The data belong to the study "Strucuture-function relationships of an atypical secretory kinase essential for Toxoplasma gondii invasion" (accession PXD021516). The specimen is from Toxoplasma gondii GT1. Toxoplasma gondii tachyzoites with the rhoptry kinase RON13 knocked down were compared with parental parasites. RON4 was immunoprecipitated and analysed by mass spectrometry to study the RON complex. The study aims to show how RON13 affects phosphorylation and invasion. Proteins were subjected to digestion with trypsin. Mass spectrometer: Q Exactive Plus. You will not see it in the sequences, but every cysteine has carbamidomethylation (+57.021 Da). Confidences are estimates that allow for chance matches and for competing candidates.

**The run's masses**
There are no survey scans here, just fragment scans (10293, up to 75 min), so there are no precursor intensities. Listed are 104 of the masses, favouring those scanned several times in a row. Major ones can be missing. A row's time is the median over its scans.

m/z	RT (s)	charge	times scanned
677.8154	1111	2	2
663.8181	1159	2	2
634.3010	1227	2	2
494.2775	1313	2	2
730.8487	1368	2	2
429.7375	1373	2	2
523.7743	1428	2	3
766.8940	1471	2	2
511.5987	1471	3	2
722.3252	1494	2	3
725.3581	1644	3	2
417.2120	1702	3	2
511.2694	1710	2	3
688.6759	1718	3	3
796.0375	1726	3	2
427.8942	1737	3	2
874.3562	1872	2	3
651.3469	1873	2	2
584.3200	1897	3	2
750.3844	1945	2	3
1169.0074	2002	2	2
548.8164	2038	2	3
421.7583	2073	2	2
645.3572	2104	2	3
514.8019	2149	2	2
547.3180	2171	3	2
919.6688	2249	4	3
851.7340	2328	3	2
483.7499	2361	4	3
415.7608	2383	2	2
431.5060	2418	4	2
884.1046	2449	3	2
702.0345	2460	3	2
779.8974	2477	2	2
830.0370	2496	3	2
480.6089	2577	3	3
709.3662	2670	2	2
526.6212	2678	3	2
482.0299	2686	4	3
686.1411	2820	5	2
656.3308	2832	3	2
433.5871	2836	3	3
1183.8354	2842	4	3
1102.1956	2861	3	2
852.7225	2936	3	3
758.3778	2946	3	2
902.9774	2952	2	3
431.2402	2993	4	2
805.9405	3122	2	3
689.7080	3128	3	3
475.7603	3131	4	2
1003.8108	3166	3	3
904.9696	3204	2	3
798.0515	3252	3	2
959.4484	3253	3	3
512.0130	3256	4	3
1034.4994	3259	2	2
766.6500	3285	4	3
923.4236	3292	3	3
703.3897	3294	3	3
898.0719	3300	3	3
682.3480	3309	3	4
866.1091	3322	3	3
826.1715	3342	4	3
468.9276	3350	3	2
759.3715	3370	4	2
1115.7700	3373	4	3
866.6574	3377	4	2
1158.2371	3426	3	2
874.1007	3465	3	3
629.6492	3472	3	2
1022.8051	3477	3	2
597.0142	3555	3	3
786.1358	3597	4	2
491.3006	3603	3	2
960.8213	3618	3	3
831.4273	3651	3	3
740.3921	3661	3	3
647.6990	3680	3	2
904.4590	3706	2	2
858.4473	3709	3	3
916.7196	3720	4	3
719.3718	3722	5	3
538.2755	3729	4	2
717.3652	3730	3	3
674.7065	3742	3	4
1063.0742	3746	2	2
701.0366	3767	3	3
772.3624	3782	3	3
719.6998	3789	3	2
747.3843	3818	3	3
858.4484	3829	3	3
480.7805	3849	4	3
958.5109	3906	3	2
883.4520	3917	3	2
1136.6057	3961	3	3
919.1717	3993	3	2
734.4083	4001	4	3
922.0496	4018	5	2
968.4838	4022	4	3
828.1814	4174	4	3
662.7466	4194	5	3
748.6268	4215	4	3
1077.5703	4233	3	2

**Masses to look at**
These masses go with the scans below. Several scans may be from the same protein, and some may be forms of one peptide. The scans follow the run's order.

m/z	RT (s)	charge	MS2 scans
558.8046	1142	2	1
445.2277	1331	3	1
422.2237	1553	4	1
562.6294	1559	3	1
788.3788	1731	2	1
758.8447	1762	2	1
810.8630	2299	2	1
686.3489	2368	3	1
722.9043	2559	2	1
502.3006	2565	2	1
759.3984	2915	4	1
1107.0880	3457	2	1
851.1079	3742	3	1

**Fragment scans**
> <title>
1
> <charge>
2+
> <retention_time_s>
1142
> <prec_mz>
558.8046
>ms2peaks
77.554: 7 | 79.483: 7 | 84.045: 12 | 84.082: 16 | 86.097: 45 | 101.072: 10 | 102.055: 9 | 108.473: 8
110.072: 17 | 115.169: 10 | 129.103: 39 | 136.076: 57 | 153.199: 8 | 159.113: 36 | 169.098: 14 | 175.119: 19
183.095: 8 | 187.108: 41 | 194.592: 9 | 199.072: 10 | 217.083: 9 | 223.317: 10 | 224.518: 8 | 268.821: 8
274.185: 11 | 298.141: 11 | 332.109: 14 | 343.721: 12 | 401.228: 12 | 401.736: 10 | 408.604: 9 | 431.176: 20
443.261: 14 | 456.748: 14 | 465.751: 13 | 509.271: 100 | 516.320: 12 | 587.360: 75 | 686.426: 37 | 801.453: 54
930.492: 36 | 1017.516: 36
Peak annotations: {"509.271": "y9++", "587.360": "y5", "801.453": "y7", "187.108": "b2", "686.426": "y6", "1017.516": "y9", "159.113": "a2", "930.492": "y8", "431.176": "b4", "175.119": "y1", "84.082": "imm. K-NH3", "332.109": "int SED", "169.098": "b2-H2O", "456.748": "y8-H2O++", "465.751": "y8++", "84.045": "imm. E-H2O", "401.228": "y7++", "516.320": "y4", "343.721": "y6++", "274.185": "y2", "298.141": "b3-H2O", "102.055": "imm. E"}
Top hit: VSEDVANKVR
ID confidence: confident, 99%
From: Triosephosphate isomerase (TGGT1_225930, A0A125YV67)

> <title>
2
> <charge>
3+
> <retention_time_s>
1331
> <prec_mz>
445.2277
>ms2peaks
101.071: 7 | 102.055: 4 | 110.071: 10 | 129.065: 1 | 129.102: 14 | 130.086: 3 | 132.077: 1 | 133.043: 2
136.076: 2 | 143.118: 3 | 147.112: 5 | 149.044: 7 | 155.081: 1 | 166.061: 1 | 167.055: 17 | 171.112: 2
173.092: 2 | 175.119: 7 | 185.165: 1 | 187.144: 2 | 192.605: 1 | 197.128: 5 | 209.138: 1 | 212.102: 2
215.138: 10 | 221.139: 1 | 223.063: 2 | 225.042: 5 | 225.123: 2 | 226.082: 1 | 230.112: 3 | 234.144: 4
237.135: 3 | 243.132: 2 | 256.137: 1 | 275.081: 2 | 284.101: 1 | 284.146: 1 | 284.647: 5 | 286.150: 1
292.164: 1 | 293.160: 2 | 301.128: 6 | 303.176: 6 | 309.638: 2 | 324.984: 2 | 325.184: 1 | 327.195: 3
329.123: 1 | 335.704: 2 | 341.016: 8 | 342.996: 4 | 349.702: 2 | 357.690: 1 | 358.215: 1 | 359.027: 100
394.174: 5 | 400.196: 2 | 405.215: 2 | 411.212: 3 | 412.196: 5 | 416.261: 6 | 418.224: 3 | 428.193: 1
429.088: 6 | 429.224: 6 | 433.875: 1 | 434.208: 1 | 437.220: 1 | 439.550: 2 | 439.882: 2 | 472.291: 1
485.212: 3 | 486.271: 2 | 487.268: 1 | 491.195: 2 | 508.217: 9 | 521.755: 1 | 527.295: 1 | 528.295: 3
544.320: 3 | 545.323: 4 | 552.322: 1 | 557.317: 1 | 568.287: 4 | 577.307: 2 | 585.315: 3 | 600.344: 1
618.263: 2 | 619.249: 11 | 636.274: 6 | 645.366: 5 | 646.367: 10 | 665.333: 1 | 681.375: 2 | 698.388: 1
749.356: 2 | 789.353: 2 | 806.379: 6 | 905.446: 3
Peak annotations: {"129.102": "y1-H2O", "619.249": "y5-NH3", "110.071": "imm. H", "508.217": "y4", "101.071": "imm. Q", "429.224": "b3", "636.274": "y5", "806.379": "y7", "147.112": "y1", "284.647": "b5-NH3++", "412.196": "b3-NH3", "394.174": "y3", "568.287": "b5-NH3", "234.144": "y2", "130.086": "y1-NH3", "411.212": "b3-H2O", "528.295": "b4", "905.446": "y8", "585.315": "b5", "400.196": "int YHV", "618.263": "y5-H2O", "749.356": "y6", "293.160": "b5++", "349.702": "b6++", "789.353": "y7-NH3", "439.882": "precursor-NH3+++ isotope", "309.638": "y5-H2O++", "405.215": "b7-NH3++", "491.195": "y4-NH3", "136.076": "imm. Y", "133.043": "imm. C(cam)", "439.550": "precursor-NH3+++", "681.375": "b6-NH3", "521.755": "y9++", "256.137": "b4-NH3++", "698.388": "b6", "557.317": "a5", "292.164": "b2"}
Top hit: KYHVGLQNCSK
ID confidence: confident, 99%
From: Triosephosphate isomerase (TGGT1_225930, A0A125YV67)

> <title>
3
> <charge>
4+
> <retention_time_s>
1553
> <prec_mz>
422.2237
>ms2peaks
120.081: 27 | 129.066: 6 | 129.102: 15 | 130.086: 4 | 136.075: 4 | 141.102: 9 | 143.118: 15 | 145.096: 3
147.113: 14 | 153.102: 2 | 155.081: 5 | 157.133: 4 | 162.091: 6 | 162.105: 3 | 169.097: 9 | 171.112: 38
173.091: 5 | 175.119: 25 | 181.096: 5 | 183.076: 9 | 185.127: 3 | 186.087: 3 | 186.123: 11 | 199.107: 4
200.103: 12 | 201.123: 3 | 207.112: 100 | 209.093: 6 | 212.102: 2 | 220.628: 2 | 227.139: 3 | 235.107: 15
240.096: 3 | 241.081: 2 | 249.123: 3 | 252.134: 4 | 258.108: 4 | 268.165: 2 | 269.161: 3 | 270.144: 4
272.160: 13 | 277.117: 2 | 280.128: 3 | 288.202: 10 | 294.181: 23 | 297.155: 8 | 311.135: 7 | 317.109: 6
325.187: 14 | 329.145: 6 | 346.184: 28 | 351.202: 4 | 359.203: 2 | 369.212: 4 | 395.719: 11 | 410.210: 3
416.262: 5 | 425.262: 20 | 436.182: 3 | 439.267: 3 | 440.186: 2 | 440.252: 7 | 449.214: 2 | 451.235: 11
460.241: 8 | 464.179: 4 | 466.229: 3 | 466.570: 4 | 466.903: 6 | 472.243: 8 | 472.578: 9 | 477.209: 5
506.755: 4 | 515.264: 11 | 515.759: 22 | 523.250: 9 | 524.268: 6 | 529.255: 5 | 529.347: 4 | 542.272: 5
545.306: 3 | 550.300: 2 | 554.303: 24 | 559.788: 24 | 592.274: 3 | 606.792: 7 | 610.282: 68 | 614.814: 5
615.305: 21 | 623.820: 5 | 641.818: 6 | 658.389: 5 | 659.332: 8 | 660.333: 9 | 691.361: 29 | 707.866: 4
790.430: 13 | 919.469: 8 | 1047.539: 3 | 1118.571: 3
Peak annotations: {"171.112": "b2", "691.361": "y5", "346.184": "y5++", "175.119": "y1", "554.303": "y4", "559.788": "y9++", "515.759": "y8-NH3++", "615.305": "y10-NH3++", "425.262": "y3", "143.118": "a2", "790.430": "y6", "272.160": "b3", "200.103": "int AQ", "515.264": "y8-H2O++", "451.235": "y7-H2O++", "395.719": "y6++", "288.202": "y2", "169.097": "int PA", "472.578": "y12+++ isotope", "141.102": "int PA-CO", "297.155": "int PAQ", "919.469": "y7", "460.241": "y7++", "472.243": "y12+++", "659.332": "y11++", "440.252": "b5", "311.135": "int AQE-H2O", "329.145": "int AQE", "524.268": "y8++", "614.814": "y10-H2O++", "623.820": "y10++", "181.096": "int TP-H2O", "155.081": "int AT-H2O", "173.091": "int AT", "252.134": "int ATP-H2O", "270.144": "int ATP", "369.212": "b4", "258.108": "int QE", "199.107": "int TP", "351.202": "b4-H2O", "707.866": "y12++", "1118.571": "y9", "1047.539": "y8", "145.096": "int AT-CO", "240.096": "int QE-H2O", "550.300": "b6-H2O", "153.102": "b2-H2O"}
Top hit: VATPAQAQEVHEHIR
ID confidence: confident, 99%
From: Triosephosphate isomerase (TGGT1_225930, A0A125YV67)
Probable second peptide in the scan: SFSGGDFK, 2+, precursor 422.70. Ions: y1 147.113, b2 235.107, y2 294.181, b5 436.182, y4 466.229, y5 523.250, y6 610.282

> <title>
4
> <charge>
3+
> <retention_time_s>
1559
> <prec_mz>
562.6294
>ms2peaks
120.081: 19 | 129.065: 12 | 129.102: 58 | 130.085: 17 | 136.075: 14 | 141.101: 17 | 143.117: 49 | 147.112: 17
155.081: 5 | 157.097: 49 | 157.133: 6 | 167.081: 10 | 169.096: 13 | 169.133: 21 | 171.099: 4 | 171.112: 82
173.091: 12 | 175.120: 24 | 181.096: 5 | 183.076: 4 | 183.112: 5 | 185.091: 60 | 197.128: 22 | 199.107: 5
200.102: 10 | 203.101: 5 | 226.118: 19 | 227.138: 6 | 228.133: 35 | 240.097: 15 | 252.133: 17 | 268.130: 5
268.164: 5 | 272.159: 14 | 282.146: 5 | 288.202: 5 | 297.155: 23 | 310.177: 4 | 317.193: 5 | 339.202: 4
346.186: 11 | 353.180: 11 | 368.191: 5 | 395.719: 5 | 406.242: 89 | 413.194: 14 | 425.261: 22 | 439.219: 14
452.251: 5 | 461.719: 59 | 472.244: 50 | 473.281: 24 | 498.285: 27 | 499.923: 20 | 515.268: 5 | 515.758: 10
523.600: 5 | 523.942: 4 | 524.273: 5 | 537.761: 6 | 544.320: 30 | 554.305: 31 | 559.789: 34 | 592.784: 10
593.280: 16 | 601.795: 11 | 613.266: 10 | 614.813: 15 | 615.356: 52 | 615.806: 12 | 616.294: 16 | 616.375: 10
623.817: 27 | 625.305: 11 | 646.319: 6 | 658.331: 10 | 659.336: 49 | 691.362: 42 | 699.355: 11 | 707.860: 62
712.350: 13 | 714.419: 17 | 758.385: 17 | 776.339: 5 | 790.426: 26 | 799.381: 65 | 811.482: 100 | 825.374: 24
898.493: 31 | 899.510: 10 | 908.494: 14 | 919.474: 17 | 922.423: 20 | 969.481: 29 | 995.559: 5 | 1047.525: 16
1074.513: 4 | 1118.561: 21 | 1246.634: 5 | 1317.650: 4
The same neutral mass as scan 3, at another charge and at about the same time. Shared peaks include scan 3's y8, y8++, y9, y9++, y10++, y11++, y12++ and y12+++.
Peak annotations: {"171.112": "b2", "707.860": "y12++", "472.244": "y12+++", "659.336": "y11++", "143.117": "a2", "691.362": "y5", "559.789": "y9++", "554.305": "y4", "623.817": "y10++", "790.426": "y6", "175.120": "y1", "297.155": "int PAQ", "425.261": "y3", "1118.561": "y9", "758.385": "y13++", "919.474": "y7", "1047.525": "y8", "614.813": "y10-H2O++", "272.159": "b3", "346.186": "y5++", "699.355": "y12-NH3++", "515.758": "y8-NH3++", "1246.634": "y10", "395.719": "y6++", "524.273": "y8++", "368.191": "int PAQA", "288.202": "y2", "515.268": "y8-H2O++", "1317.650": "y11"}
Top hit: VATPAQAQEVHEHIR
ID confidence: confident, 99%
From: Triosephosphate isomerase (TGGT1_225930, A0A125YV67)
Probable second peptide in the scan: GAPSPVAAGVAAR, 2+, precursor 562.31. Ions: b2 129.065, b3 226.118, y3 317.193, y5 473.281, y6 544.320, y7 615.356, y9 811.482, y11 995.559

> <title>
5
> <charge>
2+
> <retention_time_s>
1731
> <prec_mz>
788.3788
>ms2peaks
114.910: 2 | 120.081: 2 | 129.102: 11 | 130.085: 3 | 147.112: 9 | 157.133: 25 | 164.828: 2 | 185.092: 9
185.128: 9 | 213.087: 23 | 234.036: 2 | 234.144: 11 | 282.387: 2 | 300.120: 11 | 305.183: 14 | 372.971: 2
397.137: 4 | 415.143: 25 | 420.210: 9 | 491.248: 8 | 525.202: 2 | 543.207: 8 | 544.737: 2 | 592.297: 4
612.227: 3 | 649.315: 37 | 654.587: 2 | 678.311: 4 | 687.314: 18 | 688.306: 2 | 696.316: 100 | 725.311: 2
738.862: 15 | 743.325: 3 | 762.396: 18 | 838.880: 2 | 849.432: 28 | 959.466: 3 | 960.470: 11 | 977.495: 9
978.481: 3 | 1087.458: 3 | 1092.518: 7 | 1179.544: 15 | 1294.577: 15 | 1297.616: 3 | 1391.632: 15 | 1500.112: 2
Peak annotations: {"696.316": "y14++", "649.315": "y7", "849.432": "y9", "157.133": "a2", "415.143": "int PDSD", "213.087": "int PD", "687.314": "y14-H2O++", "762.396": "y8", "1179.544": "y12", "1391.632": "y14", "1294.577": "y13", "305.183": "y3", "960.470": "y10-NH3", "300.120": "int PDS", "234.144": "y2", "129.102": "y1-H2O", "977.495": "y10", "185.128": "b2", "147.112": "y1", "185.092": "int PD-CO", "420.210": "y4", "543.207": "int PDSDQ", "491.248": "y5", "1092.518": "y11", "592.297": "y6", "130.085": "y1-NH3", "959.466": "y10-H2O"}
Top hit: ALPDSDQSLGTADASK
ID confidence: confident, 99%
From: monodehydroascorbate reductase (NADH) (TGGT1_255890, S7WFC7)

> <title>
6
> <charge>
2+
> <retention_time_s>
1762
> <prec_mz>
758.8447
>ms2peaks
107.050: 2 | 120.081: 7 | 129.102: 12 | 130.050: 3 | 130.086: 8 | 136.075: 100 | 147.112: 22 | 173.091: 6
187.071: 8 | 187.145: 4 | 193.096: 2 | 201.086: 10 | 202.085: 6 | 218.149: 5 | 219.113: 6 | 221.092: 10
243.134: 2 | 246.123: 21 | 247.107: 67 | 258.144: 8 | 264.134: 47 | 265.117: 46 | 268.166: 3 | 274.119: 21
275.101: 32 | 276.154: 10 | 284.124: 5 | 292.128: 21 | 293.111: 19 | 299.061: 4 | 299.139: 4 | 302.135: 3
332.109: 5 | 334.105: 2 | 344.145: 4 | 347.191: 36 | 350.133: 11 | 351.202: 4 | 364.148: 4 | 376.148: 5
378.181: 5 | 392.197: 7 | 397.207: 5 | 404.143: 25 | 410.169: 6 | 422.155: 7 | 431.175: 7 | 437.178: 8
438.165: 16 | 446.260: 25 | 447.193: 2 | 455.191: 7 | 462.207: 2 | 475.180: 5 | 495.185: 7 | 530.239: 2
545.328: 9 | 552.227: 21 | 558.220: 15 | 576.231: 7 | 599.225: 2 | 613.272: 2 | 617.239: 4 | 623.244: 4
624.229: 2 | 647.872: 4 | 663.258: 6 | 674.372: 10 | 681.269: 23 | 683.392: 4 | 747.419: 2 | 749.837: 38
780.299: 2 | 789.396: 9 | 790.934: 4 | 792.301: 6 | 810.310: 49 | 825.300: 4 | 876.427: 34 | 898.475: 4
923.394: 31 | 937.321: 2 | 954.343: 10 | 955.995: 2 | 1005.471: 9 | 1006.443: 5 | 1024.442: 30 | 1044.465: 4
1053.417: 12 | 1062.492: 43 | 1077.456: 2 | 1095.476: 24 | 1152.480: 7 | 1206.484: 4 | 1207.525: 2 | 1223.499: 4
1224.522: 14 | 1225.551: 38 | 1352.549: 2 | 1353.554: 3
Peak annotations: {"136.075": "imm. Y", "264.134": "a2", "1062.492": "y10", "1225.551": "y11", "749.837": "precursor-H2O++", "347.191": "y3", "876.427": "y8", "275.101": "b2-NH3", "446.260": "y4", "147.112": "y1", "274.119": "b2-H2O", "292.128": "b2", "438.165": "b3-NH3", "129.102": "y1-H2O", "1053.417": "b9-H2O", "350.133": "int YGE", "201.086": "int AE", "276.154": "y2", "221.092": "int YG", "674.372": "y6", "954.343": "b8-H2O", "545.328": "y5", "1005.471": "y9", "789.396": "y7", "187.071": "int GE", "258.144": "y2-H2O", "130.086": "y1-NH3", "437.178": "b3-H2O", "455.191": "b3", "495.185": "b4-NH3", "1152.480": "b10-H2O", "431.175": "int SDEV", "173.091": "int AE-CO", "332.109": "int ESD", "825.300": "b7-H2O", "623.244": "b5-H2O", "344.145": "int DEV", "1353.554": "b12-NH3", "624.229": "b5-NH3", "1352.549": "b12-H2O", "193.096": "int YG-CO"}
Top hit: QYYGESDEVVAEK
ID confidence: confident, 99%
From: Triosephosphate isomerase (TGGT1_225930, A0A125YV67)

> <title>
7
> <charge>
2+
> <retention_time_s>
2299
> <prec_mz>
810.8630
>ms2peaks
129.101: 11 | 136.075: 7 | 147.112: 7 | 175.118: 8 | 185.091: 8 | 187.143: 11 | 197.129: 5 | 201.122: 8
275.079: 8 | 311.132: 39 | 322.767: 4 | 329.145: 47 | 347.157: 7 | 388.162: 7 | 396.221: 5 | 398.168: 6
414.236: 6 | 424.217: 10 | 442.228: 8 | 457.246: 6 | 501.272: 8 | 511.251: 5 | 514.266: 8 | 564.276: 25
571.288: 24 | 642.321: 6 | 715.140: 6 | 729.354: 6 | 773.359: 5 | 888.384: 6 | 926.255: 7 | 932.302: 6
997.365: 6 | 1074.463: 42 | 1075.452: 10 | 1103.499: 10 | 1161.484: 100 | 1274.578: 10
Peak annotations: {"1161.484": "y11", "329.145": "b4-H2O", "1074.463": "y10", "571.288": "y5", "129.101": "y1-H2O", "1274.578": "y12", "514.266": "y4", "442.228": "b5-H2O", "201.122": "int IS", "136.075": "imm. Y", "147.112": "y1", "347.157": "b4", "888.384": "y8", "457.246": "y3", "642.321": "y6", "773.359": "y7"}
Top hit: SGTTISGEDMAGGFYK
ID confidence: confident, 99%
From: monodehydroascorbate reductase (NADH) (TGGT1_255890, S7WFC7)

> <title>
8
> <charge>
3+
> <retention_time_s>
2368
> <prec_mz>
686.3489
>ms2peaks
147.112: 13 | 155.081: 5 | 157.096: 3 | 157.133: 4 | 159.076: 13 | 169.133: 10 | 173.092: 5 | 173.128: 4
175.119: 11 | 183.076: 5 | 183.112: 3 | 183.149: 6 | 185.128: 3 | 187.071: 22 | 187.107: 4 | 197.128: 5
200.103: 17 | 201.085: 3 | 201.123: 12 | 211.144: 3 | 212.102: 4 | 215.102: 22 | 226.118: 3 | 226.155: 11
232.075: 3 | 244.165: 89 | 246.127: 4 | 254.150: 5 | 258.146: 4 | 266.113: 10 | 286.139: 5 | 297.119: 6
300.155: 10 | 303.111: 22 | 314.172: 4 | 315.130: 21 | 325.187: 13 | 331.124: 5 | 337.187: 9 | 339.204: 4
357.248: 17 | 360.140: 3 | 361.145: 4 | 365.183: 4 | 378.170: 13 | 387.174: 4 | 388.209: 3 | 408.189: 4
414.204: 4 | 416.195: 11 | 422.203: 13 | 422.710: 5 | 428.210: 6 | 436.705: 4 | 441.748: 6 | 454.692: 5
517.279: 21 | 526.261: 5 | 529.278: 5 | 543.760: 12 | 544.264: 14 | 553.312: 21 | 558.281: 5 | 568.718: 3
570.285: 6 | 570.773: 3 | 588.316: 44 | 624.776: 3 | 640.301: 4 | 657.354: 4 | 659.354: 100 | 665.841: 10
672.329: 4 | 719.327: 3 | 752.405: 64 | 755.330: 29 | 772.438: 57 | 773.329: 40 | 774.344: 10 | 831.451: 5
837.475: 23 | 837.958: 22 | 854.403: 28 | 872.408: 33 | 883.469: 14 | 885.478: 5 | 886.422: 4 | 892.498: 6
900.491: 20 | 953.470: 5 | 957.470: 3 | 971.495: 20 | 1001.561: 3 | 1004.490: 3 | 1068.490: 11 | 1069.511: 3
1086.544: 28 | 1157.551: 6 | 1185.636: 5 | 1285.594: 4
Peak annotations: {"659.354": "y6", "244.165": "y2", "772.438": "y7", "588.316": "y5", "773.329": "b7", "872.408": "b8", "755.330": "b7-H2O", "854.403": "b8-H2O", "1086.544": "y10", "187.071": "int DA", "215.102": "int DV", "303.111": "int AAC", "517.279": "y4", "315.130": "b3", "971.495": "b9", "900.491": "y8", "357.248": "y3", "200.103": "int AQ", "883.469": "y8-NH3", "544.264": "b5", "159.076": "int DA-CO", "147.112": "y1", "378.170": "b7-H2O++", "543.760": "b10++", "226.155": "y2-H2O", "416.195": "int LAAC", "1068.490": "b10-H2O", "183.149": "int LP-CO", "1157.551": "b11", "297.119": "b3-H2O", "428.210": "int NDVV", "286.139": "int VDA", "526.261": "b5-H2O", "331.124": "int TND", "183.076": "b2-H2O", "1185.636": "y11", "173.092": "a2", "953.470": "b9-H2O", "640.301": "b6-H2O", "157.133": "int LA-CO", "187.107": "int DV-CO", "314.172": "int DVV", "1285.594": "b12", "436.705": "b8++", "387.174": "b7++", "232.075": "int AC", "185.128": "int LA", "211.144": "int LP", "201.085": "b2", "570.773": "b11-NH3++"}
Top hit: EANKTNDVVDAQLAACLPK
ID confidence: confident, 99%
From: Triosephosphate isomerase (TGGT1_225930, A0A125YV67)

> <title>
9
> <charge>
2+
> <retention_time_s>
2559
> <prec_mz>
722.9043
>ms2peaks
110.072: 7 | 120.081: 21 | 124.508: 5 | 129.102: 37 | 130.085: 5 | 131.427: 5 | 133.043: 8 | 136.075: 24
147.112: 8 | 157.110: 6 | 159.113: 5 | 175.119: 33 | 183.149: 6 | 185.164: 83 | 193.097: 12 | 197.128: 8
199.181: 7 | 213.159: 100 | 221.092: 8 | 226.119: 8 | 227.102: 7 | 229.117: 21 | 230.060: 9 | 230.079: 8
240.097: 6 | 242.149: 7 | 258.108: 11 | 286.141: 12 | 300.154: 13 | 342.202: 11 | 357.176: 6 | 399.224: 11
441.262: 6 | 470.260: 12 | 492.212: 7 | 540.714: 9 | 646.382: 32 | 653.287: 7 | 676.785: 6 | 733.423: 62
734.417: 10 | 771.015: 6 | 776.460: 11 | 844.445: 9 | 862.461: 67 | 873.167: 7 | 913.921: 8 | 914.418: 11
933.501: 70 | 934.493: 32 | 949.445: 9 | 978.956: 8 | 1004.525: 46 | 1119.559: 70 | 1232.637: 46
Peak annotations: {"213.159": "b2", "185.164": "a2", "1119.559": "y11", "933.501": "y9", "862.461": "y8", "733.423": "y7", "1232.637": "y12", "1004.525": "y10", "175.119": "y1", "646.382": "y6", "229.117": "int ID", "300.154": "int IDA", "258.108": "int DAA", "342.202": "int LID", "844.445": "y8-H2O", "157.110": "y1-H2O"}
Top hit: VLIDAAESGSTLLR
ID confidence: confident, 99%
From: Proteasome non-ATPase 26S subunit (TGGT1_306910, S7USY0)

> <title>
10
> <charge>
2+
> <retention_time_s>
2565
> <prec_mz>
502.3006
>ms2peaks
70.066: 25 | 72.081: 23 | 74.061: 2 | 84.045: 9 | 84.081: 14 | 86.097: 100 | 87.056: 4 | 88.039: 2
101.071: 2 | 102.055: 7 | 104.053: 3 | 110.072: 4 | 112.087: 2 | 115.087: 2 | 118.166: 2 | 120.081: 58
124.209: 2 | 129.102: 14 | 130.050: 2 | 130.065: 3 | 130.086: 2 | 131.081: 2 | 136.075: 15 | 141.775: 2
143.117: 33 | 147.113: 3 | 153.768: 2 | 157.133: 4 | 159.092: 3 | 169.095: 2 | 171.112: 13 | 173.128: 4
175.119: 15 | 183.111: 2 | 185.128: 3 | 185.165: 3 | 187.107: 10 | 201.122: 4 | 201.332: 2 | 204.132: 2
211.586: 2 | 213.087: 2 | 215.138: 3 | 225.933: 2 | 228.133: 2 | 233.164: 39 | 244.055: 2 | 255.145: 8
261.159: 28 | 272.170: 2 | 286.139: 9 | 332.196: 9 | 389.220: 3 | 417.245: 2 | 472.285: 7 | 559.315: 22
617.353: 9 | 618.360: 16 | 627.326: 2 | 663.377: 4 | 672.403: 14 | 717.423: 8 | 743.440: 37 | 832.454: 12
Peak annotations: {"86.097": "imm. L/I", "120.081": "imm. F", "233.164": "a2", "743.440": "y7", "261.159": "b2", "70.066": "imm. P", "559.315": "y5", "175.119": "y1", "672.403": "y6", "332.196": "b3", "255.145": "y2-NH3", "472.285": "y4", "173.128": "int LS-CO", "201.122": "int LS", "157.133": "int LA-CO", "185.128": "int LA", "272.170": "y2", "112.087": "imm. R-NH3", "228.133": "y4-NH3++", "183.111": "int LS-H2O"}
Top hit: FLALSSIPR
ID confidence: confident, 99%
From: Proteasome non-ATPase 26S subunit (TGGT1_306910, S7USY0)

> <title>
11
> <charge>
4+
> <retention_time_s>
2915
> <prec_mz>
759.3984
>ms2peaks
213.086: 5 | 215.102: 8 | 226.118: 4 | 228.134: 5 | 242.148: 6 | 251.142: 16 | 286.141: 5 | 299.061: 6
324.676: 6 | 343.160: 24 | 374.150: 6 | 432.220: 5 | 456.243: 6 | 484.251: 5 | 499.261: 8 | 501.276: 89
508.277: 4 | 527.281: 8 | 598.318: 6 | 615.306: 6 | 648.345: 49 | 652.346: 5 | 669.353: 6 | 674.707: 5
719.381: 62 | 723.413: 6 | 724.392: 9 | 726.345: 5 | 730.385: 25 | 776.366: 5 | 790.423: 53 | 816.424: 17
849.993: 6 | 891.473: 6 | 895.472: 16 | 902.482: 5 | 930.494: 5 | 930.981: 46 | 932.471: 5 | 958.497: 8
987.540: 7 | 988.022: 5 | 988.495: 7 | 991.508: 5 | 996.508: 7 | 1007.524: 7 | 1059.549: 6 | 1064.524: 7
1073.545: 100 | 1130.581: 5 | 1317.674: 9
Peak annotations: {"1073.545": "b21++", "501.276": "y4", "719.381": "y6", "790.423": "y7", "648.345": "y5", "930.981": "b18++", "343.160": "b3", "251.142": "y4++", "215.102": "b2", "527.281": "b5", "1007.524": "b20-NH3++", "598.318": "b6", "456.243": "b4", "669.353": "b7", "324.676": "y5++", "242.148": "int QI", "484.251": "y4-NH3", "228.134": "int VQ", "286.141": "int LGD", "226.118": "int PQ"}
Top hit: DVQIAAASAQKPHPEVFALGDVAAFPQTR
ID confidence: confident, 99%
From: monodehydroascorbate reductase (NADH) (TGGT1_255890, S7WFC7)

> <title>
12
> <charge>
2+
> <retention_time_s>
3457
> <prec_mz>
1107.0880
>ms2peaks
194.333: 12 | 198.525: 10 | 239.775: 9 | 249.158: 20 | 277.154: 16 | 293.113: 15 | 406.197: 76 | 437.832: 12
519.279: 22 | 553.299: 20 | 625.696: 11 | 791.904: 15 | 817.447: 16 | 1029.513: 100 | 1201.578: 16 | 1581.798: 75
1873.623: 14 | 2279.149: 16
Peak annotations: {"1029.513": "y11", "406.197": "b3", "1581.798": "y17", "519.279": "b4", "249.158": "a2", "553.299": "int PGLLGD", "277.154": "b2", "1201.578": "y13", "817.447": "y9", "293.113": "int YE"}
Top hit: LYELLPGLLGDPDVGVASDAAK
ID confidence: probable, 90%
From: Proteasome non-ATPase 26S subunit (TGGT1_306910, S7USY0)

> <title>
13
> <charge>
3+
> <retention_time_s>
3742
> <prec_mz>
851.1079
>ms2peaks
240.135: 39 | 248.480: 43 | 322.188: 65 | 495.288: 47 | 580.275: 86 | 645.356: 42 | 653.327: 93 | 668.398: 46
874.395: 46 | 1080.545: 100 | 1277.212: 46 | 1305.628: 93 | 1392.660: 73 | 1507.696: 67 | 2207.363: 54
Peak annotations: {"1080.545": "y9", "653.327": "y11++", "1305.628": "y11", "580.275": "y4", "1392.660": "y12", "1507.696": "y13", "322.188": "y2", "495.288": "b6-H2O", "240.135": "b3-H2O"}
Top hit: VASLAALTAFVDSPQTSQALEEFR
ID confidence: probable, 90%
From: Proteasome non-ATPase 26S subunit (TGGT1_306910, S7USY0)

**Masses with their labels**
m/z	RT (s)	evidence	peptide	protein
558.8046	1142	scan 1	VSEDVANKVR	Triosephosphate isomerase (A0A125YV67)
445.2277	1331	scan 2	KYHVGLQNCSK	Triosephosphate isomerase (A0A125YV67)
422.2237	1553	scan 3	VATPAQAQEVHEHIR	Triosephosphate isomerase (A0A125YV67)
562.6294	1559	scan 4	VATPAQAQEVHEHIR	Triosephosphate isomerase (A0A125YV67)
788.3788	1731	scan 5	ALPDSDQSLGTADASK	monodehydroascorbate reductase (NADH) (S7WFC7)
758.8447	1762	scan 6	QYYGESDEVVAEK	Triosephosphate isomerase (A0A125YV67)
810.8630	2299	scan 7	SGTTISGEDMAGGFYK	monodehydroascorbate reductase (NADH) (S7WFC7)
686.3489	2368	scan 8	EANKTNDVVDAQLAACLPK	Triosephosphate isomerase (A0A125YV67)
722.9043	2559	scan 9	VLIDAAESGSTLLR	Proteasome non-ATPase 26S subunit (S7USY0)
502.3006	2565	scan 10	FLALSSIPR	Proteasome non-ATPase 26S subunit (S7USY0)
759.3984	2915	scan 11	DVQIAAASAQKPHPEVFALGDVAAFPQTR	monodehydroascorbate reductase (NADH) (S7WFC7)
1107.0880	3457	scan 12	LYELLPGLLGDPDVGVASDAAK	Proteasome non-ATPase 26S subunit (S7USY0)
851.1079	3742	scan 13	VASLAALTAFVDSPQTSQALEEFR	Proteasome non-ATPase 26S subunit (S7USY0)

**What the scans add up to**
- Scans 1, 2, 3, 4, 6 and 8: 5 peptides of Triosephosphate isomerase (TGGT1_225930, A0A125YV67). These scans cover residues 58-68, 100-112, 136-154, 176-190 and 197-206 of its 253 residues.
- Scans 5, 7 and 11: 3 peptides of monodehydroascorbate reductase (NADH) (TGGT1_255890, S7WFC7). These scans cover residues 127-142, 402-417 and 556-584 of its 787 residues.
- Scans 9, 10, 12 and 13: 4 peptides of Proteasome non-ATPase 26S subunit (TGGT1_306910, S7USY0). These scans cover residues 16-39, 104-117, 143-164 and 261-269 of its 520 residues.